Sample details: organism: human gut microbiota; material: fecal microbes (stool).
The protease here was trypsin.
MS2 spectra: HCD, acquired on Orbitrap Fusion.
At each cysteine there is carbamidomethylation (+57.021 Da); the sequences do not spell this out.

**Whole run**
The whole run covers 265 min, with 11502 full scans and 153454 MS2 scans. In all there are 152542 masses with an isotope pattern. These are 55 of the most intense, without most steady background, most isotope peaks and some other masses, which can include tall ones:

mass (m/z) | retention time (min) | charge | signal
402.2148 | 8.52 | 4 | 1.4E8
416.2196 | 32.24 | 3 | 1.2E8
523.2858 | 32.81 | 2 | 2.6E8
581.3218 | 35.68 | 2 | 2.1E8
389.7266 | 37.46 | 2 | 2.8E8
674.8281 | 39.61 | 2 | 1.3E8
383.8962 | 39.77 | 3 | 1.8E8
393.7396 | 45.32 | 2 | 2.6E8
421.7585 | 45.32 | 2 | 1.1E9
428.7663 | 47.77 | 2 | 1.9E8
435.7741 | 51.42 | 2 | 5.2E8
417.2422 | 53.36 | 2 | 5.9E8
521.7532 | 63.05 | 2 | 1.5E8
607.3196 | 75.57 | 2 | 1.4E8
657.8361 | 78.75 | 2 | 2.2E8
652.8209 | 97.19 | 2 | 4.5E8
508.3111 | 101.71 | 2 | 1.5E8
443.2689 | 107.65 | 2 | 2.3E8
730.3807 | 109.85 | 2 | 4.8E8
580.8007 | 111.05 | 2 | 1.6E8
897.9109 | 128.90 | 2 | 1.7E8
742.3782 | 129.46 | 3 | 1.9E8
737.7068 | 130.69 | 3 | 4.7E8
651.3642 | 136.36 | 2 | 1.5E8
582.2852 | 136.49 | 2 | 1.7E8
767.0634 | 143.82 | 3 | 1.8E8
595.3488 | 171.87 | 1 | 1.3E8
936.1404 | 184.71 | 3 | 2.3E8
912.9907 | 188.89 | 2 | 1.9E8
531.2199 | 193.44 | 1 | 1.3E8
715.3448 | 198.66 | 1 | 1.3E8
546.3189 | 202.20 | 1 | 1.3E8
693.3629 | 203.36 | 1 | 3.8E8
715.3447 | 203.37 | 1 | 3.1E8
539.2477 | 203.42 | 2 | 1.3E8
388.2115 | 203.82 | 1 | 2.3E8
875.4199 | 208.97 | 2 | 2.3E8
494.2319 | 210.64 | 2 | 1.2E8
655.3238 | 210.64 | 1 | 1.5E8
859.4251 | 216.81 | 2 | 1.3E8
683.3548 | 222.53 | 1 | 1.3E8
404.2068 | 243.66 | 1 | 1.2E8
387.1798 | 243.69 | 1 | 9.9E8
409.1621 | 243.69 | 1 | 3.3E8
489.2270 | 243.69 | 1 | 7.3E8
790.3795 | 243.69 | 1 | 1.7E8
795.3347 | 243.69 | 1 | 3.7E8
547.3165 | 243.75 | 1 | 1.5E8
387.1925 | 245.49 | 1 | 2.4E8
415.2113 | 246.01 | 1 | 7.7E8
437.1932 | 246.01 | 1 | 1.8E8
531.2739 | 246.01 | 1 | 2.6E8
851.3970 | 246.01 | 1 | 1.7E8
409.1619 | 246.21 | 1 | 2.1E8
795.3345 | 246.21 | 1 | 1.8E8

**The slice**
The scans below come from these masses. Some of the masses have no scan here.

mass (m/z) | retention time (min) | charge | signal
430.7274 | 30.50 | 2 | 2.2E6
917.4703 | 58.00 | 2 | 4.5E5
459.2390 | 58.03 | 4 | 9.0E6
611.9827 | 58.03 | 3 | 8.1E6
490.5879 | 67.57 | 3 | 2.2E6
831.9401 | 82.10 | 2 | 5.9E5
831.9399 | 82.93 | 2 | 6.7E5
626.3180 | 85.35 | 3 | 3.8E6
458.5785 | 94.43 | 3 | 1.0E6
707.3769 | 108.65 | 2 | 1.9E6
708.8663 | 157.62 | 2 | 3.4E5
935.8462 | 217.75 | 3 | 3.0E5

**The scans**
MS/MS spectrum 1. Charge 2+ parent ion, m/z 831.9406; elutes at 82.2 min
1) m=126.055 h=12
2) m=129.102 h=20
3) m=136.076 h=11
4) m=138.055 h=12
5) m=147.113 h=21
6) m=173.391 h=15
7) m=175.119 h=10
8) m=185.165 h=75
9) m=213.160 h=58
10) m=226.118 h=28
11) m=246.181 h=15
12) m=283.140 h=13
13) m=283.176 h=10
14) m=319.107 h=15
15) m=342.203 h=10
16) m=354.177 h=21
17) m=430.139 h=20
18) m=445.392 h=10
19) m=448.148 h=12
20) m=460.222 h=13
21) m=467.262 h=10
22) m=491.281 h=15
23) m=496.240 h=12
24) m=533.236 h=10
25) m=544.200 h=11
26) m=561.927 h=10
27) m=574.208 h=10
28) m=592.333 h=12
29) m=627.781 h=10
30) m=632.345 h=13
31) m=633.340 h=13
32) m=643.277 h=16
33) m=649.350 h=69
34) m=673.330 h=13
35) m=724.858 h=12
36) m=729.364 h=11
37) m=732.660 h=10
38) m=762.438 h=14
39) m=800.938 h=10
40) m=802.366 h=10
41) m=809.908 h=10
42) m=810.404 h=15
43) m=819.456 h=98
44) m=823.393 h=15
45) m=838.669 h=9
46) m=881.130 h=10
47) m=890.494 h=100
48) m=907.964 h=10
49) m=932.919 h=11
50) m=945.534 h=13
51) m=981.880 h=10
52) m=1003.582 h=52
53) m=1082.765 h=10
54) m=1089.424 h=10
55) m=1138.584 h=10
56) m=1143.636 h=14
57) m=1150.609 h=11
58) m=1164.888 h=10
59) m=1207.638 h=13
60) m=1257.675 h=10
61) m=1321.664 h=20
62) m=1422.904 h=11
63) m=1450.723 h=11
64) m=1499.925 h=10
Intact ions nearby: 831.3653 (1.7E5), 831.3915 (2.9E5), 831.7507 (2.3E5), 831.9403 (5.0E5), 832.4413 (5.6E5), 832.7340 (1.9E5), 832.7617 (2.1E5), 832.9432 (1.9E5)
Matched peaks: y1 (147.113); y2 (246.181); y5 (491.281); y6 (592.333); y7 (649.350); y8 (762.438); y9 (819.456); y10 (890.494); y11 (1003.582); y12 (1150.609); y13 (1207.638); y14 (1321.664); y15 (1450.723); b2 (213.160); b3 (342.203); y1-H2O (129.102); y13-CH4SO (1143.636); y14-CH4SO (1257.675); b5-NH3 (496.240); b6-NH3 (643.277); a2 (185.165); internal NGM[Oxidation] (319.107); internal ENGM[Oxidation] (448.148)
Sequence: LVENGM[Oxidation]IAGLGTGSTVK
How sure: high, 99%

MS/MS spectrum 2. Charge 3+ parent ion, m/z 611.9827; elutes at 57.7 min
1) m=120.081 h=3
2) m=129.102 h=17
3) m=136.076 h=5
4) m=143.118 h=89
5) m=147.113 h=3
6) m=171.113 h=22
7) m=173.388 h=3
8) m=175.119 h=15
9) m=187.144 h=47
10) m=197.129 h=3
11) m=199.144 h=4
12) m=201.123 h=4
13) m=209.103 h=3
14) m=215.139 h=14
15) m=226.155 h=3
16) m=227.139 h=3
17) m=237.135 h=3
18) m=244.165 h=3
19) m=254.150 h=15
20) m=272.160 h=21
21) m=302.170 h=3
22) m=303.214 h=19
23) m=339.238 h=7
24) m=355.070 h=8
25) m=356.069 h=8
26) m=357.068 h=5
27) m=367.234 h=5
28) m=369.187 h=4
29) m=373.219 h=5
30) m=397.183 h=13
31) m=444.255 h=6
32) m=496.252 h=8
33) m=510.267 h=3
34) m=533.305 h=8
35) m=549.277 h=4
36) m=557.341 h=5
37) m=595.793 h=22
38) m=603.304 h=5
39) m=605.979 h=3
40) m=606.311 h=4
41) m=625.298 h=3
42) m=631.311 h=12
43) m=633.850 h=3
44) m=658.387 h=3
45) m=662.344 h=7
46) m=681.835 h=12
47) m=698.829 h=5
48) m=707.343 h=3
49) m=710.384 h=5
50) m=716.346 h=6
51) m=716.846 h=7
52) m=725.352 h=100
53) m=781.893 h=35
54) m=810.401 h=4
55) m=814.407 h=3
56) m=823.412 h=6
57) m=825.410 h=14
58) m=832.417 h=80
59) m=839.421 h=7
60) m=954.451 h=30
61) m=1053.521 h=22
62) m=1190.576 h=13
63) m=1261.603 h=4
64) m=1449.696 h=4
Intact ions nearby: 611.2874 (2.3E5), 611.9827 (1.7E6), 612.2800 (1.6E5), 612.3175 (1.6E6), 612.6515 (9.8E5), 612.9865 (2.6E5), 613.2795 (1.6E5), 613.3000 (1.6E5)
Matched peaks: y1 (175.119); y2 (303.214); y4 (533.305); y5 (662.344); y6 (825.410); y7 (954.451); y8 (1053.521); y9 (1190.576); y9²⁺ (595.793); y10²⁺ (631.311); y11²⁺ (681.835); y12 (1449.696); y12²⁺ (725.352); y13²⁺ (781.893); y14²⁺ (832.417); b2 (171.113); b3 (272.160); y12-H2O²⁺ (716.346); y14-H2O²⁺ (823.412); b3-H2O (254.150); b4-H2O (367.234); a2 (143.118); a3 (244.165); p-H2O³⁺ (605.979); p-NH3³⁺ (606.311); internal IT-CO (187.144); internal IT-H2O (197.129); internal IS (201.123); internal AH (209.103); internal IT (215.139); internal HV (237.135); internal TIS (302.170); internal STAH (397.183); Y immonium (136.076); y12-H2O²⁺ M+1 (716.846)
Sequence: GITISTAHVEYETEKR
How sure: high, 99%

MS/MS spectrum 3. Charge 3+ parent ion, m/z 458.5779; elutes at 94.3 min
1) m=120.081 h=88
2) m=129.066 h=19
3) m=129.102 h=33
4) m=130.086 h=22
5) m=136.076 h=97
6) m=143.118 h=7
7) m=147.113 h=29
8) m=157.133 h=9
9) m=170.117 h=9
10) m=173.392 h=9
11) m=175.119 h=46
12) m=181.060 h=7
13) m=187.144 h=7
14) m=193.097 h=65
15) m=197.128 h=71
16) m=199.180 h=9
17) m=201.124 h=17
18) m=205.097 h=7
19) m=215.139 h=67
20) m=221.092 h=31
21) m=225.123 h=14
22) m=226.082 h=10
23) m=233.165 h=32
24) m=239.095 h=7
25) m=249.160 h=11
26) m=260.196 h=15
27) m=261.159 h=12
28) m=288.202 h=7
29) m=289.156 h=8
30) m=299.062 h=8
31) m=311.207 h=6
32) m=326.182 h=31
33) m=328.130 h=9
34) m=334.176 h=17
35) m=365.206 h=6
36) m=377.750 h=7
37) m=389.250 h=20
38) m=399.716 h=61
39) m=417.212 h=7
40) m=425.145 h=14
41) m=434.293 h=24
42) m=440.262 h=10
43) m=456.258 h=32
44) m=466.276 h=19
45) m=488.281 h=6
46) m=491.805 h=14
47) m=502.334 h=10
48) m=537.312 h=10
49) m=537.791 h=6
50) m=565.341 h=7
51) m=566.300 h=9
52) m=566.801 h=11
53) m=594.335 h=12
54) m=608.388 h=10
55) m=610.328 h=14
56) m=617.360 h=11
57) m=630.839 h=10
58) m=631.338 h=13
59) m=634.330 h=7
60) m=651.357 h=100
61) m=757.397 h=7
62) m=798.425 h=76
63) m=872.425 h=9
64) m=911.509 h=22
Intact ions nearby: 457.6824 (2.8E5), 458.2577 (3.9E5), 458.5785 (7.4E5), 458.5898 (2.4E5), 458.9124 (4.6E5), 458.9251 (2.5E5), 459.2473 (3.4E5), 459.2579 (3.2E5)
Matched peaks: y1 (175.119); y3 (466.276); y4 (594.335); y5 (651.357); y5²⁺ (326.182); y6 (798.425); y6²⁺ (399.716); y7 (911.509); y7²⁺ (456.258); y8²⁺ (537.791); y9²⁺ (566.300); y4-NH3²⁺ (289.156); y5-NH3 (634.330); b2-H2O (225.123); a2 (215.139); internal GY-CO (193.097); internal FG (205.097); internal GY (221.092); internal LF-CO (233.165); internal LF (261.159); internal IGY (334.176); F immonium (120.081); Y immonium (136.076); y9²⁺ M+1 (566.801)
Sequence: EIGYLFGQYKR
How sure: high, 99%

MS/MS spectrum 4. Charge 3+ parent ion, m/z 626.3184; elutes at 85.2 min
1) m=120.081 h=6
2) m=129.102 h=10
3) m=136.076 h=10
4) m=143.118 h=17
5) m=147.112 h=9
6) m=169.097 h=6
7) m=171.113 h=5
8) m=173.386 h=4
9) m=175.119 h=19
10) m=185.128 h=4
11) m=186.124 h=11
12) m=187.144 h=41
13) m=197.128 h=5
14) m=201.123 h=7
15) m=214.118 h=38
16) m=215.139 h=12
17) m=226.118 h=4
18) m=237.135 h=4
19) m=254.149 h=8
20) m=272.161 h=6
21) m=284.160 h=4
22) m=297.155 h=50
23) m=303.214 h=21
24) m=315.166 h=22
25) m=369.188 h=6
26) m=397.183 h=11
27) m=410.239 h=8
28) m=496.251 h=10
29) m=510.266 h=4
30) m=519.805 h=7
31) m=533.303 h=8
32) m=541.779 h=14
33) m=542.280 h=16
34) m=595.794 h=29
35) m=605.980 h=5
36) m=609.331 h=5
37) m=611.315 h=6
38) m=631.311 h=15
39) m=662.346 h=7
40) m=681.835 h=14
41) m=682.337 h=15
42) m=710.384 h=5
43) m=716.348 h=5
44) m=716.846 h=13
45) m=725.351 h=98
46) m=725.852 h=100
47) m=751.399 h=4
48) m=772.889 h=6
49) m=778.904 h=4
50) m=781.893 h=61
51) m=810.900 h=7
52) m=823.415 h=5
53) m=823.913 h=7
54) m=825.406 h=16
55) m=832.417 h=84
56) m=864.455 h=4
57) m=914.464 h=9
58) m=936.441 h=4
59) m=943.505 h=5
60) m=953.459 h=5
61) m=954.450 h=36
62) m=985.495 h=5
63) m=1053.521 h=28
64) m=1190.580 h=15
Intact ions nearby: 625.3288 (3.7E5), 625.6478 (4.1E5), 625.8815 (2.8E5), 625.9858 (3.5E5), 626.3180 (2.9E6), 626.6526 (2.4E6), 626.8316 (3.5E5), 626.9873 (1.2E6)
Relative to scan 2, the neutral mass is about 43.01 Da heavier. Recurring here: scan 2's y8, y9, y9²⁺, y10²⁺, y11²⁺, y12²⁺, y13²⁺ and y14²⁺. Moved by the same mass: scan 2's b2 to 214.118, b3 to 315.166.
Matched peaks: y1 (175.119); y2 (303.214); y4 (533.303); y5 (662.346); y6 (825.406); y7 (954.450); y8 (1053.521); y9 (1190.580); y9²⁺ (595.794); y10²⁺ (631.311); y11²⁺ (681.835); y12²⁺ (725.351); y13²⁺ (781.893); y14²⁺ (832.417); b2 (214.118); b3 (315.166); y7-H2O (936.441); y12-H2O²⁺ (716.348); y13-H2O²⁺ (772.889); y14-H2O²⁺ (823.415); b3-H2O (297.155); b4-H2O (410.239); a2 (186.124); internal IT-CO (187.144); internal IT-H2O (197.128); internal IS (201.123); internal IT (215.139); internal HV (237.135); internal STAH (397.183); Y immonium (136.076); y11²⁺ M+1 (682.337); y12²⁺ M+1 (725.852); y14-H2O²⁺ M+1 (823.913)
Sequence: [Carbamyl]-GITISTAHVEYETEKR
How sure: medium, 80%

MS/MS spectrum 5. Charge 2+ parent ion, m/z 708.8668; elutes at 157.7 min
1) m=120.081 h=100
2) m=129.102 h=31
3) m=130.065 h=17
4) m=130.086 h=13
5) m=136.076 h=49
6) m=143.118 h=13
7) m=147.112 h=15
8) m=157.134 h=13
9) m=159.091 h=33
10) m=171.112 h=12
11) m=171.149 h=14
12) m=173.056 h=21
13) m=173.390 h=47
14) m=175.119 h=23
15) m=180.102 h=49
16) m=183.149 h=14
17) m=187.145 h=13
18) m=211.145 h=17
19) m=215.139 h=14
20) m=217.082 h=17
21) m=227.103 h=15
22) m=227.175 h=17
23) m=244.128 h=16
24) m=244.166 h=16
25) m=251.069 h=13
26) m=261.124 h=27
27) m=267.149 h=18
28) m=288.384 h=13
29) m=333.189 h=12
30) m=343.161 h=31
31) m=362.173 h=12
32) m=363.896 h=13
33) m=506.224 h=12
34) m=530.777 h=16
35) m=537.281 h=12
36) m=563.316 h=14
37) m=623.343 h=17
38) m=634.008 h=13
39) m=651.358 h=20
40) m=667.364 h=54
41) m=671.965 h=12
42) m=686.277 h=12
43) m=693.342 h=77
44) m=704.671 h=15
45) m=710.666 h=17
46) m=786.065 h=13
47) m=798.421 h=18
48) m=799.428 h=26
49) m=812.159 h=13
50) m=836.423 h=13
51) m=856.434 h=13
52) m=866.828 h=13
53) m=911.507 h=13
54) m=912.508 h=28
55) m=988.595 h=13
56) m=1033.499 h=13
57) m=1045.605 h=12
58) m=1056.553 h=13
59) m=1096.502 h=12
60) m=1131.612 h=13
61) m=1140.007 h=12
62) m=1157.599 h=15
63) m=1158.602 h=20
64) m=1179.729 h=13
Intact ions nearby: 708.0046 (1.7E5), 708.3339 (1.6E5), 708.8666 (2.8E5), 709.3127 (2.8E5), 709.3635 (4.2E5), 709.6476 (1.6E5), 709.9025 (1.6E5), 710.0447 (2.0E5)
Against scan 3, the neutral mass is about 43.01 Da heavier. The peaks in common include that scan's y1, y5, y6 and y7.
Matched peaks: y1 (175.119); y5 (651.358); y6 (798.421); y7 (911.507); b1 (173.056); b3 (343.161); b4 (506.224); b9-H2O (1096.502); F immonium (120.081); Y immonium (136.076)
Sequence: [Carbamyl]-EIGYLFGQYKR
How sure: medium, 75%

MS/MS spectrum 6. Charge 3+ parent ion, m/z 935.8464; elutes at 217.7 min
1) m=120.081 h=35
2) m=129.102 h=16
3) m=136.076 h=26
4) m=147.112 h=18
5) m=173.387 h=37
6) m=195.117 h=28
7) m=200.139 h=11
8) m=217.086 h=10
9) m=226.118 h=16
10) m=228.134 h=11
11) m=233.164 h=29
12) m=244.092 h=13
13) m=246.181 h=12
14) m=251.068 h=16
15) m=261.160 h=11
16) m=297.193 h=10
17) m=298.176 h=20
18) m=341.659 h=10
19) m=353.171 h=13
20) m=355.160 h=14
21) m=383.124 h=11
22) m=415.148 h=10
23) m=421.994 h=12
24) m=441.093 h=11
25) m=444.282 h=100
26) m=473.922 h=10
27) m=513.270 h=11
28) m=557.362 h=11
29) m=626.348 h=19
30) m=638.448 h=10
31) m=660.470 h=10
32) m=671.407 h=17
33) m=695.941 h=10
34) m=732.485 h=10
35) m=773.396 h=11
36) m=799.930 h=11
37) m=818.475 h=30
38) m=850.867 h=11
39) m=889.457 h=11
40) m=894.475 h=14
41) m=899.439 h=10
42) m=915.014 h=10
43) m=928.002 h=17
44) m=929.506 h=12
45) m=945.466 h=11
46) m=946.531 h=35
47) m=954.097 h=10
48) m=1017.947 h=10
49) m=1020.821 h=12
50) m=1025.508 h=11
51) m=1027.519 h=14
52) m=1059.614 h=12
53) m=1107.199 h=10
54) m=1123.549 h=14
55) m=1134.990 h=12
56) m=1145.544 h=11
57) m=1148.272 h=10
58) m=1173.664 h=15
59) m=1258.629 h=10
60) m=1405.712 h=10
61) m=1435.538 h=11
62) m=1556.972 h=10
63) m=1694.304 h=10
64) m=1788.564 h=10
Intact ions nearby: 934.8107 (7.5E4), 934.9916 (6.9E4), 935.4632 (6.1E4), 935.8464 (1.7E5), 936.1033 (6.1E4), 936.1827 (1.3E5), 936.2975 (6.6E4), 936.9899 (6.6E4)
Matched peaks: y1 (147.112); y2 (246.181); y4 (444.282); y5 (557.362); y6 (671.407); y7 (818.475); y8 (946.531); y9 (1059.614); y10 (1173.664); b2 (261.160); b12 (1405.712); y1-H2O (129.102); a2 (233.164); p-H2O³⁺ (929.506); internal PLS (298.176); internal PLSTNI (626.348); F immonium (120.081)
Sequence: FIPLSTNIFEDQLLNIQFNIPTVK via the M+1 peak
How sure: fairly high, 90%

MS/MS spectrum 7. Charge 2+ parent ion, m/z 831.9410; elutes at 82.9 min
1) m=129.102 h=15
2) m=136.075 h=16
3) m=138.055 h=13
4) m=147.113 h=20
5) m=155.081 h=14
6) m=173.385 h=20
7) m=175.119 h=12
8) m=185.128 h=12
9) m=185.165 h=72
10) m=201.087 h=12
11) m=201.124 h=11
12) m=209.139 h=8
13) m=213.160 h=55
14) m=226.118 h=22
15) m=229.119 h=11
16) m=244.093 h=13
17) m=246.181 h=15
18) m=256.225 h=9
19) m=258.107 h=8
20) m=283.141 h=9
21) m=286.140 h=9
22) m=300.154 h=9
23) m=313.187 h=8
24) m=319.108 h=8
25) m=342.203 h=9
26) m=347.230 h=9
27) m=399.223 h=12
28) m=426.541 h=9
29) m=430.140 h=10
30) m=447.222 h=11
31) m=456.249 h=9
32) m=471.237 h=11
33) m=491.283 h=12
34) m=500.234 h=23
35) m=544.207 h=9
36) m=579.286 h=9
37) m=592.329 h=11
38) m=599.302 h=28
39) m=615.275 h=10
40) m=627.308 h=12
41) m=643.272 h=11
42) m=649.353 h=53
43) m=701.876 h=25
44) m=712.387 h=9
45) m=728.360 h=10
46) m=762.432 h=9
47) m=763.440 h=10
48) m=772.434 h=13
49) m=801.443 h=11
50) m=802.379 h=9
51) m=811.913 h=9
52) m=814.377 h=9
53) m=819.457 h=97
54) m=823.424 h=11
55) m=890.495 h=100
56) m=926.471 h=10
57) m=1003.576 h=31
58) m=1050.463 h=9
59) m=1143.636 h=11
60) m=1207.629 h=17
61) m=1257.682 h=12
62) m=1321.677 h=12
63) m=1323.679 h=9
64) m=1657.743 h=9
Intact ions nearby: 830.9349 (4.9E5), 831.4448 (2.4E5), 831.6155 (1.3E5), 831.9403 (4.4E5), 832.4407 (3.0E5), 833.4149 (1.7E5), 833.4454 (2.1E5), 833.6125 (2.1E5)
The same precursor as scan 1. Shared peaks include scan 1's y6, y7, y8, y9, y10, y11, y13 and y14.
Matched peaks: y1 (147.113); y2 (246.181); y3 (347.230); y5 (491.283); y6 (592.329); y7 (649.353); y8 (762.432); y9 (819.457); y10 (890.495); y11 (1003.576); y13 (1207.629); y14 (1321.677); b2 (213.160); b3 (342.203); b4 (456.249); y1-H2O (129.102); y9-H2O (801.443); y13-CH4SO (1143.636); y14-CH4SO (1257.682); b6-NH3 (643.272); a2 (185.165); p-NH3²⁺ (823.424); internal IA (185.128); internal TV (201.124); internal VE (229.119); internal EN (244.093); internal NGM[Oxidation] (319.108)
Sequence: LVENGM[Oxidation]IAGLGTGSTVK
How sure: high, 99%

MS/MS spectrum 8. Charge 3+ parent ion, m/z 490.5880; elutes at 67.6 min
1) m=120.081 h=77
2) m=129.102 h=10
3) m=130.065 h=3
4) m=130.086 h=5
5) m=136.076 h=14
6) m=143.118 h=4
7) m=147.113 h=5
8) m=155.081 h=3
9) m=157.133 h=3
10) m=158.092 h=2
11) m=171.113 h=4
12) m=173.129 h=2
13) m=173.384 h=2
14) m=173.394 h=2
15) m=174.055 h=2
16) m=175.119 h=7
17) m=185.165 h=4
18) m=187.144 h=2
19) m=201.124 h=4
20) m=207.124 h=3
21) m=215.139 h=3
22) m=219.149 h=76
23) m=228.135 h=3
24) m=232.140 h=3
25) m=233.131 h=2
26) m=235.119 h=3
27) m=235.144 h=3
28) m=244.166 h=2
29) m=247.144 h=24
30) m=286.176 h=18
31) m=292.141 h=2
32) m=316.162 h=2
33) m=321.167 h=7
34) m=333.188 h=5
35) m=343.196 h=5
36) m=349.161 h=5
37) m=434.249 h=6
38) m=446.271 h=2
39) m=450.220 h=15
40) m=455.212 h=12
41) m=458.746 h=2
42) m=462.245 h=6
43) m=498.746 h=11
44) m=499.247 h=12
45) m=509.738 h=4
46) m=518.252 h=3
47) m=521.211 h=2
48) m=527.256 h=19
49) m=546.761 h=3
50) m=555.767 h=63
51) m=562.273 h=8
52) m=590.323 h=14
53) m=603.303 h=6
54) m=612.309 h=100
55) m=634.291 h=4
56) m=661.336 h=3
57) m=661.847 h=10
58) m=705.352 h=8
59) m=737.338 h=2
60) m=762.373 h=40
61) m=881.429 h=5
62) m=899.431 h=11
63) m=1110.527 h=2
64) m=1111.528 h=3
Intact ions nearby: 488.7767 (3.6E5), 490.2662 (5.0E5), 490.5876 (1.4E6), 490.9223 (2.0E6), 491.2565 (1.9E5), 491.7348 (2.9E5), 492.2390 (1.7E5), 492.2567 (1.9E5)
Matched peaks: nothing assigned
Sequence: unidentified

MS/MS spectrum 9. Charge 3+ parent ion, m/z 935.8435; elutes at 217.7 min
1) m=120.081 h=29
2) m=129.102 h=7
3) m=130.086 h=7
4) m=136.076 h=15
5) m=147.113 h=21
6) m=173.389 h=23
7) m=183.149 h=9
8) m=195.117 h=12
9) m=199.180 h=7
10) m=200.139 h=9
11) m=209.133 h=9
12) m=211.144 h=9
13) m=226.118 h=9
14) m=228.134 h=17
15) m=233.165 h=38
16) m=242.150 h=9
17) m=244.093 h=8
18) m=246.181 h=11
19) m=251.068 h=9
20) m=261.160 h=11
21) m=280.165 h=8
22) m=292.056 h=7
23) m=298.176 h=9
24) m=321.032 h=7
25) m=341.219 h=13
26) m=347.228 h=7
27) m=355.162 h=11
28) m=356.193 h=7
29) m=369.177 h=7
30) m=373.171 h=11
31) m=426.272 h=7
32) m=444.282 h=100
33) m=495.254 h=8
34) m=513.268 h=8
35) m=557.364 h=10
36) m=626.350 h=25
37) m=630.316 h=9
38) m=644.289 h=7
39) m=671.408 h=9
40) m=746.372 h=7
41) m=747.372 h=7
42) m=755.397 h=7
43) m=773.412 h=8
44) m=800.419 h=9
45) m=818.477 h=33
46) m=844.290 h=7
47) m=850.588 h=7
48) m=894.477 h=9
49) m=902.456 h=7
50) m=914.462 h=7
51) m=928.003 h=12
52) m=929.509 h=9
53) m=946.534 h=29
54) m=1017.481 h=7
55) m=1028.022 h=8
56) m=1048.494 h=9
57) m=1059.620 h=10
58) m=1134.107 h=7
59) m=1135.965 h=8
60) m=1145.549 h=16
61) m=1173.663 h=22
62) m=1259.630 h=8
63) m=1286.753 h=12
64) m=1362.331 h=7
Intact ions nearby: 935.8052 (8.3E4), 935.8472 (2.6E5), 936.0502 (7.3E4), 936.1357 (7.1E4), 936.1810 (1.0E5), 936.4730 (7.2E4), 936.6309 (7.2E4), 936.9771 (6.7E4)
Matched peaks: y1 (147.113); y2 (246.181); y3 (347.228); y4 (444.282); y5 (557.364); y6 (671.408); y7 (818.477); y8 (946.534); y9 (1059.620); y10 (1173.663); y11 (1286.753); b2 (261.160); b7 (773.412); y1-H2O (129.102); y1-NH3 (130.086); y4-H2O (426.272); b11-H2O (1259.630); a2 (233.165); p-H2O³⁺ (929.509); internal IP-CO (183.149); internal NI-CO (200.139); internal IP (211.144); internal NI (228.134); internal QL (242.150); internal DQ (244.093); internal PLS-H2O (280.165); internal PLS (298.176); internal LLN (341.219); internal NIQ (356.193); internal PLSTN (513.268); internal PLSTNI (626.350); F immonium (120.081)
Sequence: FIPLSTNIFEDQLLNIQFNIPTVK via the M+1 peak
How sure: medium, 80%
Runners-up: FIPLSTNIFEDQ[Deamidated]LLNIQFNIPTVK (very low, 15%)

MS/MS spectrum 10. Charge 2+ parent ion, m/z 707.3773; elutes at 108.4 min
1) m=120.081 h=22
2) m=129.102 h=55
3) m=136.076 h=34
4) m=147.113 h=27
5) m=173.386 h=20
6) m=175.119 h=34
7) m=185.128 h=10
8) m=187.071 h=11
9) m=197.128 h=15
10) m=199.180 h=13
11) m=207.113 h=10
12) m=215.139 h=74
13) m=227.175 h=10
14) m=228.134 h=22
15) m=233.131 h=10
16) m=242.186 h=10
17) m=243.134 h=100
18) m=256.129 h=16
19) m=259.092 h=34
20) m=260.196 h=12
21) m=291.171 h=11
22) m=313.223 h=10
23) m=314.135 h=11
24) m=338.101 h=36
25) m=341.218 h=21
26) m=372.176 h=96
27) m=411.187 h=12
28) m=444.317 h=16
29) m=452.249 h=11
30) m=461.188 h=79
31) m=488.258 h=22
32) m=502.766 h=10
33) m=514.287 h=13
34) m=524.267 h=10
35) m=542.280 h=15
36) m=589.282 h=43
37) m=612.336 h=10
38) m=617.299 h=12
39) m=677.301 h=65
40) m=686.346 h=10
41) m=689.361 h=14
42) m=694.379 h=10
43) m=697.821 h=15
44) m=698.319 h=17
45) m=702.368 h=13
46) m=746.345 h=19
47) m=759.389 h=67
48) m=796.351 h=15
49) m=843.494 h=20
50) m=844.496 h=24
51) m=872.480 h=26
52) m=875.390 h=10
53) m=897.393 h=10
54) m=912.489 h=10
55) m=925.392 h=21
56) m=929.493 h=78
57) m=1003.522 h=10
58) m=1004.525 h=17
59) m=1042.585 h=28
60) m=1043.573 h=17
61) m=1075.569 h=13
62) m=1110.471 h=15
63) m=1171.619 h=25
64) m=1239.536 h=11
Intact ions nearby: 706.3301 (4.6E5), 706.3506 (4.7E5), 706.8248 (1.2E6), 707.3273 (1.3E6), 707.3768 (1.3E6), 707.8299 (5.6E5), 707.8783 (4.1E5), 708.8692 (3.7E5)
Matched peaks: y4 (461.188); y5 (589.282); y6 (702.368); y7 (759.389); y9 (929.493); y10 (1042.585); y11 (1171.619); b2 (243.134); b3 (372.176); b5 (542.280); y2-H2O (259.092); b5-H2O (524.267); b7-H2O (694.379); a2 (215.139); a5 (514.287); internal GLG (228.134); internal LK (242.186); internal PSE (314.135); internal LGLG (341.218)
Sequence: LEELGLGLKPSEE
How sure: high, 99%

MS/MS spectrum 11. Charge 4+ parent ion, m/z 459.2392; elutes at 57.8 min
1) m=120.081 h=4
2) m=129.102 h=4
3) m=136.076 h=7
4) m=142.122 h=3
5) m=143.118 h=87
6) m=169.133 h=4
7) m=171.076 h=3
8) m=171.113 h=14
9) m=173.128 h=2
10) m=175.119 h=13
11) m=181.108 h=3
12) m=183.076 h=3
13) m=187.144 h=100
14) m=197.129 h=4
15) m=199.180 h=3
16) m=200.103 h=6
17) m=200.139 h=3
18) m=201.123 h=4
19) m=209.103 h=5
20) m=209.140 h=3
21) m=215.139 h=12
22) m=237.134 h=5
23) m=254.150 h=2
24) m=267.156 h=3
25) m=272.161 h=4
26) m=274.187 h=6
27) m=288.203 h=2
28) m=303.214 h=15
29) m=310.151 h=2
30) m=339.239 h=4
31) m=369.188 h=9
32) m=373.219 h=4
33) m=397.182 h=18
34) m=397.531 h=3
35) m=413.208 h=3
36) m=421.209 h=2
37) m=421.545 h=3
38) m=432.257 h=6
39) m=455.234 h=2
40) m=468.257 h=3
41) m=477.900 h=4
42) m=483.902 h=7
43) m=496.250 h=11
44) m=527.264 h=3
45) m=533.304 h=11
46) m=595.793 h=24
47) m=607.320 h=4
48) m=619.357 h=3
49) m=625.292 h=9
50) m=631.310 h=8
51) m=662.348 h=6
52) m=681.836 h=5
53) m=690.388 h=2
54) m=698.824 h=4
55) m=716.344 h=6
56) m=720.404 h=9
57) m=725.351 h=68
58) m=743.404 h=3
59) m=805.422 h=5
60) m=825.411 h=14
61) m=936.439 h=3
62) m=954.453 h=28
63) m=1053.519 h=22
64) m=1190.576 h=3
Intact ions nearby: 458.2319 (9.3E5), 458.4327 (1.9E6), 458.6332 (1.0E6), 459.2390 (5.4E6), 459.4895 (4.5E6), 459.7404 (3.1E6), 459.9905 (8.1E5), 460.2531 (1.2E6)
Same neutral mass as scan 2, at another charge and at about the same time. Recurring here: scan 2's y6, y7, y8, y9, y9²⁺, y10²⁺, y11²⁺ and y12²⁺.
Matched peaks: y1 (175.119); y2 (303.214); y3 (432.257); y4 (533.304); y4²⁺ (267.156); y5 (662.348); y6 (825.411); y6²⁺ (413.208); y7 (954.453); y8 (1053.519); y8²⁺ (527.264); y9 (1190.576); y9²⁺ (595.793); y9³⁺ (397.531); y10²⁺ (631.310); y10³⁺ (421.209); y11²⁺ (681.836); y12²⁺ (725.351); y12³⁺ (483.902); b2 (171.113); b3 (272.161); y7-H2O (936.439); y12-H2O²⁺ (716.344); b3-H2O (254.150); a2 (143.118); internal IS-CO (173.128); internal AH-CO (181.108); internal IT-CO (187.144); internal IT-H2O (197.129); internal IS (201.123); internal AH (209.103); internal HV-CO (209.140); internal IT (215.139); internal HV (237.134); internal TAH (310.151); internal STAH (397.182); Y immonium (136.076); y10³⁺ M+1 (421.545)
Sequence: GITISTAHVEYETEKR
How sure: high, 99%

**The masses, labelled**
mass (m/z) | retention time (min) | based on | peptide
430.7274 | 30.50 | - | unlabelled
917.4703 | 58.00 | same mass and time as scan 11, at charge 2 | GITISTAHVEYETEKR
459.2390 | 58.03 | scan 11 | GITISTAHVEYETEKR
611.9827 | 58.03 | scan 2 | GITISTAHVEYETEKR
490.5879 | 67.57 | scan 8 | unlabelled
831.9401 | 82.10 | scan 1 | LVENGM[Oxidation]IAGLGTGSTVK
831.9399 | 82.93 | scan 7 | LVENGM[Oxidation]IAGLGTGSTVK
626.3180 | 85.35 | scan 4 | [Carbamyl]-GITISTAHVEYETEKR (uncertain)
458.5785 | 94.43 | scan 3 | EIGYLFGQYKR
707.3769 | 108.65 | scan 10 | LEELGLGLKPSEE
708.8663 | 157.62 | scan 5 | [Carbamyl]-EIGYLFGQYKR (uncertain)
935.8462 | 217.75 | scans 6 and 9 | FIPLSTNIFEDQLLNIQFNIPTVK via the M+1 peak